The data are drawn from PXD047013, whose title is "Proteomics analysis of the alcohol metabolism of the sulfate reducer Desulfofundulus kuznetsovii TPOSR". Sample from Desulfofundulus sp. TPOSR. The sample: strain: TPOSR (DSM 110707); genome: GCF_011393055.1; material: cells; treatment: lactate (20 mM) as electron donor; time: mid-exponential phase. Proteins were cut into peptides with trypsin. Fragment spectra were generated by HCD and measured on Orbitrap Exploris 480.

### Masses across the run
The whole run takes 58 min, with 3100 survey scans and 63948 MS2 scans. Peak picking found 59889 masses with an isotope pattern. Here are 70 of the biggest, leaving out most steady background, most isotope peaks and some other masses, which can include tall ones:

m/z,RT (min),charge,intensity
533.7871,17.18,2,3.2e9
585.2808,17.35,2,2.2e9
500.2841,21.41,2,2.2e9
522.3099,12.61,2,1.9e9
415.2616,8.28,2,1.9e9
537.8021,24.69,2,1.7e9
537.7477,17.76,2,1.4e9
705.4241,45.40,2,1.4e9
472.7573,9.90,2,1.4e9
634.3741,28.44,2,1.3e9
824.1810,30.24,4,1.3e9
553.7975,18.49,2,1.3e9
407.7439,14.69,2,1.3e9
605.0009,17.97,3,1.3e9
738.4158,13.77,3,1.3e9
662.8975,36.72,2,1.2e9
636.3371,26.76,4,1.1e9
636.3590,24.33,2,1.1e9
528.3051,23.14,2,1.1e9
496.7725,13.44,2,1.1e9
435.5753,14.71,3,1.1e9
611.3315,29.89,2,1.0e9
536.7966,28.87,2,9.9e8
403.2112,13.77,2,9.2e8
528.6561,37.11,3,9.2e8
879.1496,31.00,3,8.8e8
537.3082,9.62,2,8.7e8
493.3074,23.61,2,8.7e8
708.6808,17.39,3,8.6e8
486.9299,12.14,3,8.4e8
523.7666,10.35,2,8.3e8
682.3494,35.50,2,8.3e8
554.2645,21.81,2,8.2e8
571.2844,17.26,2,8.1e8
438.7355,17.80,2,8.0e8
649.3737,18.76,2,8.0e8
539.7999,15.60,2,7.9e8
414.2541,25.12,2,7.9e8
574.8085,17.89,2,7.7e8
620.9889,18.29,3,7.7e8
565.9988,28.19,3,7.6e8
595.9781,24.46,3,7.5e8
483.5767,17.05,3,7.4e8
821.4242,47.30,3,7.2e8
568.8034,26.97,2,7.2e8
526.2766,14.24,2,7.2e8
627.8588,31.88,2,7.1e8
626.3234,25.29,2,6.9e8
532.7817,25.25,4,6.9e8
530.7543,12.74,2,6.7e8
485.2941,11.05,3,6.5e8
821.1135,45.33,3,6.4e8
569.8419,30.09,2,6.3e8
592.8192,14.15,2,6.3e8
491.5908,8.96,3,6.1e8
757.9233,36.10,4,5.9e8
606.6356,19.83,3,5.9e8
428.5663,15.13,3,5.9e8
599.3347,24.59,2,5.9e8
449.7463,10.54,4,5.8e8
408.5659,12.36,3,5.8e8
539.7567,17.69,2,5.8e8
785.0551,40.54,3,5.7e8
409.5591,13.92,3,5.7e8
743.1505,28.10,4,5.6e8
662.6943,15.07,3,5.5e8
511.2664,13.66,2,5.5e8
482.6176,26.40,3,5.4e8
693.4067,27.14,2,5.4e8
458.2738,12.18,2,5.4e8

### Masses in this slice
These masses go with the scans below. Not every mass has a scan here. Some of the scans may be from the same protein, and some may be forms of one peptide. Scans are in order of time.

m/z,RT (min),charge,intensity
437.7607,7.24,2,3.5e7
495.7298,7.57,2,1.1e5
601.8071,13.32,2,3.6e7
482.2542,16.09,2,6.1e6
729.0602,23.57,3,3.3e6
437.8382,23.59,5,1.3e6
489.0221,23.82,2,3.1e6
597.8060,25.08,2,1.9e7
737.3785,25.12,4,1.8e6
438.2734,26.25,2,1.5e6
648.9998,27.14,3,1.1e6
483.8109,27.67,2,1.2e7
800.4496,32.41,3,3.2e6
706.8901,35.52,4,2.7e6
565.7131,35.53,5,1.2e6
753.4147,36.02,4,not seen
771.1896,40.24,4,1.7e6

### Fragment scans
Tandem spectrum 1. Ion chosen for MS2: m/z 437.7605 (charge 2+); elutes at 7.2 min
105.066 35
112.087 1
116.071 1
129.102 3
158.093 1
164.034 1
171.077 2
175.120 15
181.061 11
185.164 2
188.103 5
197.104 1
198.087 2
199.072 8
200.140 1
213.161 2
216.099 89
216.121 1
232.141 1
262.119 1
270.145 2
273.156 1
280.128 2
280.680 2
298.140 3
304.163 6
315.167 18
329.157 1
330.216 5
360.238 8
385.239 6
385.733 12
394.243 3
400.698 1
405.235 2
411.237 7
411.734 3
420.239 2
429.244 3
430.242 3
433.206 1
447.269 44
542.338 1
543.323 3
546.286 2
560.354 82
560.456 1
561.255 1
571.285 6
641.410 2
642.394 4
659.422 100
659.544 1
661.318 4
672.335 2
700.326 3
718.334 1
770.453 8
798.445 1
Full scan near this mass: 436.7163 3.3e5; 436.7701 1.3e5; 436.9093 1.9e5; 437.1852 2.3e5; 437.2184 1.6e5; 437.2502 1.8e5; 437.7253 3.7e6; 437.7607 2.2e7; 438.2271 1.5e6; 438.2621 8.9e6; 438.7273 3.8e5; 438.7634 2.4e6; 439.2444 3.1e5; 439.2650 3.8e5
Best hit: SQVLSGKR (99%)
Source protein: Succinate--CoA ligase [ADP-forming] subunit beta (sucC, A0A1M6BK30, Desulfofundulus thermosubterraneus)
Fragment ions:
y6	659.422
b2	216.099
y5	560.354
y4	447.269
b3	315.167
y1	175.120
y7-NH3 2+	385.733
y3	360.238
y7-NH3	770.453
b2-NH3	199.072
y7-H2O 2+	385.239
y6 2+	330.216
a2	188.103
y6-NH3	642.394
b3-NH3	298.140
y5-NH3	543.323
y4-NH3	430.242
prec-NH3 2+	429.244
y7 2+	394.243
y5 2+	280.680
b2-H2O	198.087
int. VL-CO	185.164
int. VL	213.161
y6-H2O	641.410
R-NH3 immonium	112.087
y5-H2O	542.338
int. SGK	273.156
y1-NH3	158.093

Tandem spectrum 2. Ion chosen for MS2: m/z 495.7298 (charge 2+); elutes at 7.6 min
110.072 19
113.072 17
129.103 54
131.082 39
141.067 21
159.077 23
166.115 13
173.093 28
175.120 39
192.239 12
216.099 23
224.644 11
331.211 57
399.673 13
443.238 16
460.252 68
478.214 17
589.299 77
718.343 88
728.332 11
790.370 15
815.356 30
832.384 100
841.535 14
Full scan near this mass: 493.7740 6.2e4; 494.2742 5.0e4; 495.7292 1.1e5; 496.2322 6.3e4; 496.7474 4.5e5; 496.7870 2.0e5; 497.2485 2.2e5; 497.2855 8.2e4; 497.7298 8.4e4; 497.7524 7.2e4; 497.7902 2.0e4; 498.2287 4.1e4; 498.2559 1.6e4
Best hit: GTNEEEGVR (99%)
Source protein: Succinate--CoA ligase [ADP-forming] subunit beta (sucC, A0A1M6BK30, Desulfofundulus thermosubterraneus)
Fragment ions:
y7	832.384
y6	718.343
y5	589.299
y4	460.252
y3	331.211
a2	131.082
y1	175.120
y7-NH3	815.356
b2	159.077
int. TN	216.099
b2-H2O	141.067

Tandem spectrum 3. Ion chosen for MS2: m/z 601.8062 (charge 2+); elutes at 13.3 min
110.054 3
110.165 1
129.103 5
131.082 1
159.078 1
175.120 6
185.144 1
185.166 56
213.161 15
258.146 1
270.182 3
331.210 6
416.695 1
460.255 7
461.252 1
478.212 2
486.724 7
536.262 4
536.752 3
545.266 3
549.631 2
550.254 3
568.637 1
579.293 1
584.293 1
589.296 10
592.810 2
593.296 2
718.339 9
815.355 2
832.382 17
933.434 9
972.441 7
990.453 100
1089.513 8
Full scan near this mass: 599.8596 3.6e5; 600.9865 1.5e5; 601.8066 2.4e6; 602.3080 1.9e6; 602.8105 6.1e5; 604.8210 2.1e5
Relative to scan 2, the neutral mass is about 212.15 Da heavier. Recurring here: scan 2's y1, y3, y4, y5, y6 and y7.
Best hit: LVGTNEEEGVR (99%)
Source protein: Succinate--CoA ligase [ADP-forming] subunit beta (sucC, A0A1M6BK30, Desulfofundulus thermosubterraneus)
Fragment ions:
y9	990.453
a2	185.166
y7	832.382
b2	213.161
y5	589.296
y6	718.339
y8	933.434
y10	1089.513
y9-H2O 2+	486.724
y9-H2O	972.441
y4	460.255
y1	175.120
y3	331.210
y10-H2O 2+	536.262
b3	270.182
y10 2+	545.266
y10-NH3 2+	536.752
y7-NH3	815.355
prec-NH3 2+	593.296
int. GT	159.078
int. GT-CO	131.082
int. VGT	258.146
y7 2+	416.695

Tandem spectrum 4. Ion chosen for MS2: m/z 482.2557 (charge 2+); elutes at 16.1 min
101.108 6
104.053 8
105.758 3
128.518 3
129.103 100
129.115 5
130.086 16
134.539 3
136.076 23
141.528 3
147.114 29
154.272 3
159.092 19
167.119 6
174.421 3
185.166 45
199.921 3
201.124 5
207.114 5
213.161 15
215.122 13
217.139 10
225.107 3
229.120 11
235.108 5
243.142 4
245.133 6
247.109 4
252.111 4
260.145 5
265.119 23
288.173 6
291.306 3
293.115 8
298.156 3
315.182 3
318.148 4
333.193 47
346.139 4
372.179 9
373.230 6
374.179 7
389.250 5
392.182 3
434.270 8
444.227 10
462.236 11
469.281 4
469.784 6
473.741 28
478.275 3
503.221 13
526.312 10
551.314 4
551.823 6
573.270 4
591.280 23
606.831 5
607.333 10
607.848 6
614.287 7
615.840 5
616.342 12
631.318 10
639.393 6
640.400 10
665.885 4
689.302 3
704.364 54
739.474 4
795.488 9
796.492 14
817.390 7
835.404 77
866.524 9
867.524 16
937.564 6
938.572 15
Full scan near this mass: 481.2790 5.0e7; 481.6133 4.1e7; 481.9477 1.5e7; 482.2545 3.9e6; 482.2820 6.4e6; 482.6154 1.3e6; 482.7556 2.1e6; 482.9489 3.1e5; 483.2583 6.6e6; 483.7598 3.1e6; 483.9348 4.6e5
Best hit: KMIEEWK (99%)
Source protein: Tetratricopeptide repeat-containing protein (SAMN02745219_00867, A0A1M6D950, Desulfofundulus thermosubterraneus)
Fragment ions:
y1-H2O	129.103
y6	835.404
y5	704.364
y2	333.193
y1	147.114
prec-NH3 2+	473.741
y4	591.280
W immonium	159.092
y1-NH3	130.086
int. MIEE	503.221
y3	462.236
y3-H2O	444.227
b5	631.318
int. MI-CO	217.139
int. IEE	372.179
M immonium	104.053
b5-NH3	614.287
b6	817.390
int. MI	245.133
a1	101.108
b3	373.230
b2	260.145
y4-H2O	573.270
y2-H2O	315.182
Apparently also in the isolation window: IVEYAAGVLHNKK (3+, m/z 481.28): b2 213.161, y3 389.250, y4 526.312, y5 639.393, y7 795.488, y8 866.524, y9 937.564

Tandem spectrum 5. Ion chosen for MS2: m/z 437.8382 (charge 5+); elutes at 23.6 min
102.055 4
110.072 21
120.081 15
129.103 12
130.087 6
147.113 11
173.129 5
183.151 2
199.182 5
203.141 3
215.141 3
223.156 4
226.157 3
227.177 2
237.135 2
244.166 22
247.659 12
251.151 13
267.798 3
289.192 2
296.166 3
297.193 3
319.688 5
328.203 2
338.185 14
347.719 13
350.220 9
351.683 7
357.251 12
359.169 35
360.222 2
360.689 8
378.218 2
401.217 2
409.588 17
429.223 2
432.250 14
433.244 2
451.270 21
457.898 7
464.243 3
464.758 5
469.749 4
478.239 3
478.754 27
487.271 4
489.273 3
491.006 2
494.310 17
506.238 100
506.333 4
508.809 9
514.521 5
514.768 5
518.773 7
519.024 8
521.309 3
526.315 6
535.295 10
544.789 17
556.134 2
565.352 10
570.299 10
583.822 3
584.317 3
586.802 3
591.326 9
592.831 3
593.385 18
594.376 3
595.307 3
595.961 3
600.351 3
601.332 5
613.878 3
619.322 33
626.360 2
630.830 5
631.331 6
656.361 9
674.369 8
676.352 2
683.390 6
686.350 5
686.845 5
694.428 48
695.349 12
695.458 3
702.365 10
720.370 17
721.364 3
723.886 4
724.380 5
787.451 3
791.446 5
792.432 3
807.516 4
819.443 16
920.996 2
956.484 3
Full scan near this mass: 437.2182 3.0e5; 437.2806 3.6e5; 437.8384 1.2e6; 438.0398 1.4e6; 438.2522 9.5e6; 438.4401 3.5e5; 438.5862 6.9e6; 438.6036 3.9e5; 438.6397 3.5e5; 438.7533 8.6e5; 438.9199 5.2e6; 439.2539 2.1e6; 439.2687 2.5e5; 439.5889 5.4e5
Best hit: ILRENGIEAYK[+42.0106]VMHEAAAK (85%)
Source protein: Succinate--CoA ligase [ADP-forming] subunit beta (sucC, A0A1M6BK30, Desulfofundulus thermosubterraneus)
Fragment ions:
H immonium	110.072
b4-H2O	494.310
b4-H2O 2+	247.659
y1-H2O	129.103
y12 2+	695.349
y1	147.113
b11-H2O 2+	656.361
y11 2+ isotope	631.331
b6	683.390
y1-NH3	130.087
y11 2+	630.830
a2	199.182
y12-NH3 2+	686.845
y12-H2O 2+	686.350
E immonium	102.055
y5	489.273
y10 2+	595.307
y10-NH3 2+	586.802
b5	626.360
y4	360.222
b2	227.177
y3	289.192
Apparently also in the isolation window: RSDFITVHLPK (3+, m/z 438.25): y2 244.166, y3 357.251, b3 359.169, b4 506.238, y5 593.385, b5 619.322, y6 694.428, b6 720.370, y7 807.516, b7 819.443

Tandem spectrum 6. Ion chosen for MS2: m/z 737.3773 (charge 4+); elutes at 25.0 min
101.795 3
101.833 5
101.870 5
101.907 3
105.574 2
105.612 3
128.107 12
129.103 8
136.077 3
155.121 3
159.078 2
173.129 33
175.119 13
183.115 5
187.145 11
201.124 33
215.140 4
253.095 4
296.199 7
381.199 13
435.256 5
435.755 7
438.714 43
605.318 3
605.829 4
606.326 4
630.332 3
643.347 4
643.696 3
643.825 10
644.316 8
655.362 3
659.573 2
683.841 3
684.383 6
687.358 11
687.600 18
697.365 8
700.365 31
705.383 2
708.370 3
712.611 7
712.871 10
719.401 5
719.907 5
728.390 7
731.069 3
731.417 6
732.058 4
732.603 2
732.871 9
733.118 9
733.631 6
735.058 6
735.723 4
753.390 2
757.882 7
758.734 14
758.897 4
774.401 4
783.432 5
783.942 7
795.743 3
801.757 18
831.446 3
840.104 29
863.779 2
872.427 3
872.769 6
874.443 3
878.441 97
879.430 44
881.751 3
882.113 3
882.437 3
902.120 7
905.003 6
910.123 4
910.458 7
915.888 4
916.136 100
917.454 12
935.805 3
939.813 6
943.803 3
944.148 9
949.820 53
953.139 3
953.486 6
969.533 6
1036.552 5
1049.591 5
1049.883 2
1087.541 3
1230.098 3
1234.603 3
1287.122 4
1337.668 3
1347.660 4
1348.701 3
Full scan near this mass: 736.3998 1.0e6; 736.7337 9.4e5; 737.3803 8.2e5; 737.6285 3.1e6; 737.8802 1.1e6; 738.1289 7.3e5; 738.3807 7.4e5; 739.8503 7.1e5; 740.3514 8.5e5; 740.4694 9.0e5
Best hit: VTIDDEALYRQKDLPVVDDRTEAER (99%)
Source protein: Succinate--CoA ligase [ADP-forming] subunit beta (sucC, A0A1M6BK30, Desulfofundulus thermosubterraneus)
Fragment ions:
y23 3+	916.136
y22 3+	878.441
y24 3+	949.820
y7 2+	438.714
a2	173.129
b2	201.124
y12 2+	700.365
y21 3+	840.104
y20 3+	801.757
y19 3+	758.734
y1	175.119
y6 2+	381.199
int. TI-CO	187.145
y11 2+	643.825
prec-H2O 4+	732.871
prec-NH3 4+	733.118
b11-NH3 2+	644.316
y17 3+	697.365
y24 4+	712.611
b3-H2O	296.199
y13 2+	757.882
y18 3+	735.058
b17-H2O 2+	969.533
b2-H2O	183.115
y17-H2O 2+	1036.552
int. TI	215.140
b13 2+	774.401
b12-NH3 2+	708.370
Y immonium	136.077

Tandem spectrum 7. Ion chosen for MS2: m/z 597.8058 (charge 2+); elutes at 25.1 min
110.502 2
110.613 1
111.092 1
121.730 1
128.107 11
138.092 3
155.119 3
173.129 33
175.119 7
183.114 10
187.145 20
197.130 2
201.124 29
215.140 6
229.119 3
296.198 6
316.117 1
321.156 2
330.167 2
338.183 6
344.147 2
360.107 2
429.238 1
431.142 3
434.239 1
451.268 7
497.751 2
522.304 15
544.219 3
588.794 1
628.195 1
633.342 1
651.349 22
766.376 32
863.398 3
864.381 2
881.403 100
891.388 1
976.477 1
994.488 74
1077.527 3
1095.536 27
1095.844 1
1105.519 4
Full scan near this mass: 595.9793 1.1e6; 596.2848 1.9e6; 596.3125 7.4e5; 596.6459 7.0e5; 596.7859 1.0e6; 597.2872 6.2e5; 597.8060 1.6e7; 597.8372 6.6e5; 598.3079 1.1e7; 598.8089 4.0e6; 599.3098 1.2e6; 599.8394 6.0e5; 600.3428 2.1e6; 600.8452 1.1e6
Best hit: VTIDDEALYR (99%)
Source protein: Succinate--CoA ligase [ADP-forming] subunit beta (sucC, A0A1M6BK30, Desulfofundulus thermosubterraneus)
Fragment ions:
y7	881.403
y8	994.488
a2	173.129
y6	766.376
b2	201.124
y9	1095.536
y5	651.349
int. TI-CO	187.145
y4	522.304
b2-H2O	183.114
y3	451.268
y1	175.119
b3-H2O	296.198
int. TI	215.140
y2	338.183
int. ID	229.119
y7-H2O	863.398
y9-H2O	1077.527
int. DDEA	431.142
y7-NH3	864.381
int. TID	330.167
y2-NH3	321.156
int. DDE	360.107
int. IDD	344.147
int. TI-H2O	197.130
y8 2+	497.751
y5-H2O	633.342
b4	429.238
y3-NH3	434.239
y8-H2O	976.477
int. DEA	316.117

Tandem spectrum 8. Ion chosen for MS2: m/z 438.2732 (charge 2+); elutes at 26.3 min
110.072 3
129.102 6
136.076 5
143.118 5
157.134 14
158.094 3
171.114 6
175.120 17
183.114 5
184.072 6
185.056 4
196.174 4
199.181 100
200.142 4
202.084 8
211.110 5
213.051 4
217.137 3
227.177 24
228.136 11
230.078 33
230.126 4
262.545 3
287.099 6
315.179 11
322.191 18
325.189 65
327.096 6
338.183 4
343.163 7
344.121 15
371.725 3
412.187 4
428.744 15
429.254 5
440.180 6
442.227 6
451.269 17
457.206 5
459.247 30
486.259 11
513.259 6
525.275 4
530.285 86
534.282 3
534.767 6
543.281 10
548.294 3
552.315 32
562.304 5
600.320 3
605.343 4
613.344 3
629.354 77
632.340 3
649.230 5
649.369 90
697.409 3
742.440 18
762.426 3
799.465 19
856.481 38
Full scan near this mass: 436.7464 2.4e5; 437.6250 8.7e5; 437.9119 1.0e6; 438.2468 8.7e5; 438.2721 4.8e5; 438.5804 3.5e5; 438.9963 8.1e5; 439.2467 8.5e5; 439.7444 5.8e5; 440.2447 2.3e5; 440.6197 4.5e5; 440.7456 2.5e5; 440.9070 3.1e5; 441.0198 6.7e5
Best hit: LLPTLYR (98%)
Source protein: Succinate--CoA ligase [ADP-forming] subunit beta (sucC, A0A1M6BK30, Desulfofundulus thermosubterraneus)
Fragment ions:
a2	199.181
y5	649.369
y5 2+	325.189
y4	552.315
b2	227.177
y3	451.269
y1	175.120
Y immonium	136.076
y2	338.183
y5-NH3	632.340
y1-NH3	158.094
Apparently also in the isolation window: ILNDGGLVAHFR (3+, m/z 437.91): y2 322.191, y3 459.247, y4 530.285, y5 629.354, y6 742.440, y7 799.465, y8 856.481

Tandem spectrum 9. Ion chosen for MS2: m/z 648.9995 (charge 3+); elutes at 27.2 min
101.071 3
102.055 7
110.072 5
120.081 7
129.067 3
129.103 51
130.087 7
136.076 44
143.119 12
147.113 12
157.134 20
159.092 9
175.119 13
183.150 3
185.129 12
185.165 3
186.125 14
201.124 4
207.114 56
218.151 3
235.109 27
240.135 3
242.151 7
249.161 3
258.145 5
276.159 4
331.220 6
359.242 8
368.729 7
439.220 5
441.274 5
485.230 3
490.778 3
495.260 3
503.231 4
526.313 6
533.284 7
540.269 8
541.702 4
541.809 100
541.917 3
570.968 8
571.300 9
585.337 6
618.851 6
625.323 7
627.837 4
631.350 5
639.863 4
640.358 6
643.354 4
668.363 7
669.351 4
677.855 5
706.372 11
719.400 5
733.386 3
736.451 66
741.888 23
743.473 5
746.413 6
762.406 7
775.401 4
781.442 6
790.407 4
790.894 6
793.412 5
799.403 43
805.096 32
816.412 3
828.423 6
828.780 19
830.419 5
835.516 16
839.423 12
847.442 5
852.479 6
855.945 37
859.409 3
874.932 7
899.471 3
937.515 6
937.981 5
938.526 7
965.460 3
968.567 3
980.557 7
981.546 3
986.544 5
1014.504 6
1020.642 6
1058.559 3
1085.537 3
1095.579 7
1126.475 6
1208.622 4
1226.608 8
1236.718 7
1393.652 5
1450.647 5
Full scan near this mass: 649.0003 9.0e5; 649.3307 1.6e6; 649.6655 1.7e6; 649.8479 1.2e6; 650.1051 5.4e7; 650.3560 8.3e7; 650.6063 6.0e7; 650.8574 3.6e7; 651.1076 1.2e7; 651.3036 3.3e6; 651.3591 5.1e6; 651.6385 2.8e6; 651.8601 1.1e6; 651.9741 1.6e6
Best hit: no peptide assigned

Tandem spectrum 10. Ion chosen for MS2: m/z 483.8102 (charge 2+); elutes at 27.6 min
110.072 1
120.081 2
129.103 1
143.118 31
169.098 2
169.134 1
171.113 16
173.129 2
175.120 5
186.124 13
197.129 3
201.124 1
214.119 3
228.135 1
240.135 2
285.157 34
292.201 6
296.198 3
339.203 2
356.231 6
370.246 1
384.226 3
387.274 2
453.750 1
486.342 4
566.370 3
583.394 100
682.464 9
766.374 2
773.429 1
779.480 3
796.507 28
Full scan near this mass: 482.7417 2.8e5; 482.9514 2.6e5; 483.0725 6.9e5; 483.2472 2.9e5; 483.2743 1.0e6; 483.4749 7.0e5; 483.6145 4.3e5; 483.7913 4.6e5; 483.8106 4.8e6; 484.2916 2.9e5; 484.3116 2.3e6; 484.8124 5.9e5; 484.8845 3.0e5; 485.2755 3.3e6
Best hit: GINVPVVIR (99%)
Source protein: Succinate--CoA ligase [ADP-forming] subunit beta (sucC, A0A1M6BK30, Desulfofundulus thermosubterraneus)
Fragment ions:
y5	583.394
b3	285.157
a2	143.118
y7	796.507
b2	171.113
int. NV-CO	186.124
y6	682.464
y5 2+	292.201
a4	356.231
y1	175.120
y4	486.342
y7-NH3	779.480
y5-NH3	566.370
int. NV	214.119
b4	384.226
int. VPV	296.198
int. VP	197.129
y3	387.274
int. VP-CO	169.134
y3-NH3	370.246
int. IN	228.135

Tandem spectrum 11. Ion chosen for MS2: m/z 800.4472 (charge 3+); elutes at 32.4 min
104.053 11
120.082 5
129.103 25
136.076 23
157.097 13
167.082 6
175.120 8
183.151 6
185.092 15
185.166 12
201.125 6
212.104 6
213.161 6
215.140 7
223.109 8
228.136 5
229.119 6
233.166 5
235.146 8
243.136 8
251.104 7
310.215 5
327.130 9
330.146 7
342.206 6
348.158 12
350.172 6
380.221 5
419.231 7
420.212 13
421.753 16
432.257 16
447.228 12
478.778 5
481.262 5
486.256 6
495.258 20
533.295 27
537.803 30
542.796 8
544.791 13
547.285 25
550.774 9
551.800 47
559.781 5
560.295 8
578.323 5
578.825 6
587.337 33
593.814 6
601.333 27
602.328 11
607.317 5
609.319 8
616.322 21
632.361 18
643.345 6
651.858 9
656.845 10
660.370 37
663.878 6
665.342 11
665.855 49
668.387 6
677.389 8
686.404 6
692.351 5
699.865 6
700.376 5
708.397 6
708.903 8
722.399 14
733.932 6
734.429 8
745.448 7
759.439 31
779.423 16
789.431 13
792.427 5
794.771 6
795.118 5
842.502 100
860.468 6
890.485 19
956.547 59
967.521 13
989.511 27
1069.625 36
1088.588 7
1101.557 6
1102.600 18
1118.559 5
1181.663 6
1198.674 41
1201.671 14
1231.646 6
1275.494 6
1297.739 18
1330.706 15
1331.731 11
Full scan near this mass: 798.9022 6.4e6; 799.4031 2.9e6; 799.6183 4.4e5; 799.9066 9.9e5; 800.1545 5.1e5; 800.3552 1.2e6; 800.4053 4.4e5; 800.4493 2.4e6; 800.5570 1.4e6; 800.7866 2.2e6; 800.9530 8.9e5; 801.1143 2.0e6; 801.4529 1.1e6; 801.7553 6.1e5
Best hit: IFREKDAELVEINPLVLSGEK (99%)
Source protein: Succinate--CoA ligase [ADP-forming] subunit beta (sucC, A0A1M6BK30, Desulfofundulus thermosubterraneus)
Fragment ions:
y8	842.502
y9	956.547
b11 2+	665.855
b9 2+	551.800
y11	1198.674
y10	1069.625
b10 2+	601.333
b8	989.511
y5	533.295
y1-H2O	129.103
b8 2+	495.258
y6	632.361
b9	1102.600
y12	1297.739
b13 2+	779.423
y8 2+	421.753
b11	1330.706
b12 2+	722.399
b10	1201.671
b6	789.431
y4	420.212
int. LV-CO	185.166
b11-H2O 2+	656.845
b9-H2O 2+	542.796
int. EL	243.136
int. EL-CO	215.140
y7	745.448
int. ELV	342.206
int. LV	213.161
prec-NH3 3+	794.771
b8-H2O 2+	486.256
int. VE	229.119
int. NP	212.104
y11-NH3	1181.663
b7	860.468
int. LS	201.125
int. PLV	310.215
int. IN	228.136
F immonium	120.082
a2	233.166
y9 2+	478.778

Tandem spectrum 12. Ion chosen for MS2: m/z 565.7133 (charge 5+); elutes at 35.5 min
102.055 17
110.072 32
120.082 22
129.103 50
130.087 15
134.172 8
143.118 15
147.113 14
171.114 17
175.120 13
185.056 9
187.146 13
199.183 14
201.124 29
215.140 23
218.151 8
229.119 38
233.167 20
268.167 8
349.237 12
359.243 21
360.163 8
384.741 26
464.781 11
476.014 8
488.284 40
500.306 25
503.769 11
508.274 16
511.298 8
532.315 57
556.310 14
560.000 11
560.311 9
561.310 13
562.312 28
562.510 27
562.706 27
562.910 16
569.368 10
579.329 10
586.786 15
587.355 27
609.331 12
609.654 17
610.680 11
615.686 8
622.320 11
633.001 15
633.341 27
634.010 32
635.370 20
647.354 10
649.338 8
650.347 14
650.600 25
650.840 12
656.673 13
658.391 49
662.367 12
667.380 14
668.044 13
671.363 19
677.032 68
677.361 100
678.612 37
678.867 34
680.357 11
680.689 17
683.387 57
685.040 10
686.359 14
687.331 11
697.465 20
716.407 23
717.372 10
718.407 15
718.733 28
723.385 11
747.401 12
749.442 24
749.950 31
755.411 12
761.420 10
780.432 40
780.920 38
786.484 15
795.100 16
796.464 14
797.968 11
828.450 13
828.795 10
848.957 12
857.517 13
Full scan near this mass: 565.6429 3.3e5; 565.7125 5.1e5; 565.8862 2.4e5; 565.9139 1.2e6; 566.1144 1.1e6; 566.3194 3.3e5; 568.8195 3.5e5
Best hit: ILRENGIEAYK[+42.0106]VMHEAAAKAVELAR (98%)
Source protein: Succinate--CoA ligase [ADP-forming] subunit beta (sucC, A0A1M6BK30, Desulfofundulus thermosubterraneus)
Fragment ions:
y18 3+ isotope	677.361
y18 3+	677.032
b6	683.387
y6	658.391
y4	488.284
H immonium	110.072
y17 3+	634.010
prec-NH3 5+	562.312
y12 2+	633.341
prec-NH3 5+ isotope	562.510
y5	587.355
prec-NH3 5+ 2nd isotope	562.706
y7-H2O 2+	384.741
y10 2+	500.306
y3	359.243
b18 3+ isotope	680.689
E immonium	102.055
prec-NH3 5+ 3rd isotope	562.910
y7	786.484
b16 3+	633.001
K(ac) immonium	143.118
b7	796.464
y11-NH3 2+	556.310
a2	199.183
y8	857.517
b17 3+	656.673
y1	175.120
b5-NH3	609.331
b14 2+	848.957
b18 3+	680.357
y9 2+	464.781

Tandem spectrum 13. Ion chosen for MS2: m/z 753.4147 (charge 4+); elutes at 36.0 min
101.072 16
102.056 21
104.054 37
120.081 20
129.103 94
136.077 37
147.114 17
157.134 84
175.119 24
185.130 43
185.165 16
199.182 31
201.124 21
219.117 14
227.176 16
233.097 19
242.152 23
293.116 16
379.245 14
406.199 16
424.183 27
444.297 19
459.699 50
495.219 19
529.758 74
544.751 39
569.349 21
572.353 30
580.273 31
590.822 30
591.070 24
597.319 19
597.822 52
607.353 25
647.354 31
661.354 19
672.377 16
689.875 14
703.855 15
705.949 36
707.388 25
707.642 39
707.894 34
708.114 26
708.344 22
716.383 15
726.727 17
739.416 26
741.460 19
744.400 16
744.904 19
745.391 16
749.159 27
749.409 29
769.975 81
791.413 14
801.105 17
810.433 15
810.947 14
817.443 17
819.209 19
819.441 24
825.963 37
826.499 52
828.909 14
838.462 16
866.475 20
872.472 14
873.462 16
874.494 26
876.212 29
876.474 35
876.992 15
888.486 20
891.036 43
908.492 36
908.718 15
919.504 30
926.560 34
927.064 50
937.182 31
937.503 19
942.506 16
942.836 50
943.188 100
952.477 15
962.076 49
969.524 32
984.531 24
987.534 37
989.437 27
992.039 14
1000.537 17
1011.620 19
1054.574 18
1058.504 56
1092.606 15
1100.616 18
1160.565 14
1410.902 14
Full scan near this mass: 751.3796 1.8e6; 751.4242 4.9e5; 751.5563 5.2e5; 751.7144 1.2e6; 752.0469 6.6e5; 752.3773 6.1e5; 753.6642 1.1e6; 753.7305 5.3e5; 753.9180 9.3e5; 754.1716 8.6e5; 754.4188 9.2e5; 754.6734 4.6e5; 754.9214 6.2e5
Best hit: M[+15.9949]VTSPDEAAAVAAEIGAPVVIKSQVLSGKR (90%)
Source protein: Succinate--CoA ligase [ADP-forming] subunit beta (sucC, A0A1M6BK30, Desulfofundulus thermosubterraneus)
Fragment ions:
y15 2+	769.975
y16 2+	826.499
y18 2+ isotope	927.064
y19 2+	962.076
y17 2+	891.036
M immonium	104.054
y13 2+	705.949
y18 2+	926.560
prec-NH3 4+ isotope	749.409
b10	989.437
prec-NH3 4+	749.159
y8	874.494
y1	175.119
E immonium	102.056
y27 3+	888.486
y14 2+	741.460
y20 2+	1011.620
Q immonium	101.072
a2	219.117
y13	1410.902

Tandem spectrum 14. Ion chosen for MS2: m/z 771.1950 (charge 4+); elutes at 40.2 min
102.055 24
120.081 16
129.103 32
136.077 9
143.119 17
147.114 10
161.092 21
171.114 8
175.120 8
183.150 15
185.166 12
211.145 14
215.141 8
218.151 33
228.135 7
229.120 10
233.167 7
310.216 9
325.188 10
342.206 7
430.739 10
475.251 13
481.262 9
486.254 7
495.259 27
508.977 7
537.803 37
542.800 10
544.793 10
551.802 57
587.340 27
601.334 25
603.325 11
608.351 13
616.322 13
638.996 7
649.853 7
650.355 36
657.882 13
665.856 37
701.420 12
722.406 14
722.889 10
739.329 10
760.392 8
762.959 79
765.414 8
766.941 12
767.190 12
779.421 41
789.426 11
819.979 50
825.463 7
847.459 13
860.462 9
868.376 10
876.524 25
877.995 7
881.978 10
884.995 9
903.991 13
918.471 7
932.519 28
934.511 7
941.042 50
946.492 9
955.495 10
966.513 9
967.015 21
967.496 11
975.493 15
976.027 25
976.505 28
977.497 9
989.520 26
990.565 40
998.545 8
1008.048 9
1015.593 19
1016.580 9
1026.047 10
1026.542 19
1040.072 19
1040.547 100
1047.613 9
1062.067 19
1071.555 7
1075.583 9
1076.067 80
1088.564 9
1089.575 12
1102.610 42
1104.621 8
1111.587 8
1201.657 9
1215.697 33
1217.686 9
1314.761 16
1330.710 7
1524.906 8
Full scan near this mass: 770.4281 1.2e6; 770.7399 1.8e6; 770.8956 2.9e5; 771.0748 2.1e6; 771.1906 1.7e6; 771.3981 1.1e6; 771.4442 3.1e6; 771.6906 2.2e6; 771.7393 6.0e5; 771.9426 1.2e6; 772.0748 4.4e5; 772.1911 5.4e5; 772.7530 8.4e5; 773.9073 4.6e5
Relative to scan 11, this peptide measures about 682.43 Da heavier. Shared peaks include scan 11's b9, b9 2+, b10, b10 2+, b11, b11 2+, b12 2+ and b13 2+. Moved by the same mass, divided by the ion's charge: scan 11's y8 to 1524.906 (y15 here), y8 2+ to 762.959 (y15 2+ here), y9 2+ to 819.979 (y16 2+ here).
Best hit: IFREKDAELVEINPLVLSGEKLIAADAK (90%)
Source protein: Succinate--CoA ligase [ADP-forming] subunit beta (sucC, A0A1M6BK30, Desulfofundulus thermosubterraneus)
Fragment ions:
y15 2+	762.959
b9 2+	551.802
y16 2+	819.979
y18 2+	941.042
b9	1102.610
b13 2+	779.421
b17 2+	990.565
b11 2+	665.856
y2	218.151
y12	1215.697
y1-H2O	129.103
y18-NH3 2+	932.519
b8 2+	495.259
b8	989.520
b10 2+	601.334
y17 2+	876.524
E immonium	102.055
y10	1015.593
y13	1314.761
F immonium	120.081
int. PL-CO	183.150
int. PL	211.145
b12 2+	722.406
y12 2+	608.351
y5	475.251
y13 2+	657.882
prec-NH3 4+ isotope	767.190
prec-NH3 4+	766.941
y7	701.420
b6	789.426
y5-H2O 2+	229.120
y1	147.114
int. INP	325.188
b9-H2O 2+	542.800
b7 2+	430.739
b7	860.462
b10	1201.657
int. PLV	310.216
y15	1524.906
y10-NH3	998.545
a2	233.167
b11	1330.710
b8-H2O 2+	486.254
y15 3+	508.977
y7-H2O 2+	342.206
int. IN	228.135

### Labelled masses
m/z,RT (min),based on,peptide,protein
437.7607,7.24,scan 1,SQVLSGKR,sucC
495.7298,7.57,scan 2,GTNEEEGVR,sucC
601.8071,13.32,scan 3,LVGTNEEEGVR,sucC
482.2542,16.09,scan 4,KMIEEWK,Tetratricopeptide repeat-containing protein (A0A1M6D950)
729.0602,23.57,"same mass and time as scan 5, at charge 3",ILRENGIEAYK[+42.0106]VMHEAAAK,sucC
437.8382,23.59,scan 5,ILRENGIEAYK[+42.0106]VMHEAAAK,sucC
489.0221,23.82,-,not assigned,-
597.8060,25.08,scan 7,VTIDDEALYR,sucC
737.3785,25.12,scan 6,VTIDDEALYRQKDLPVVDDRTEAER,sucC
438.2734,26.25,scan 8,LLPTLYR,sucC
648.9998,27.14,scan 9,not assigned,-
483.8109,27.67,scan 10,GINVPVVIR,sucC
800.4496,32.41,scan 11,IFREKDAELVEINPLVLSGEK,sucC
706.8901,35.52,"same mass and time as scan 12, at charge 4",ILRENGIEAYK[+42.0106]VMHEAAAKAVELAR,sucC
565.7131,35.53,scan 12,ILRENGIEAYK[+42.0106]VMHEAAAKAVELAR,sucC
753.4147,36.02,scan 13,M[+15.9949]VTSPDEAAAVAAEIGAPVVIKSQVLSGKR,sucC
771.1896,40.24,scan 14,IFREKDAELVEINPLVLSGEKLIAADAK,sucC

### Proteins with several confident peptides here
- Scans 1, 2, 3, 5, 6, 7, 8, 10, 11, 12, 13 and 14: 12 peptides of Succinate--CoA ligase [ADP-forming] subunit beta (sucC, A0A1M6BK30, Desulfofundulus thermosubterraneus). These scans cover residues 24-53, 169-228 and 324-368 of its 371 residues.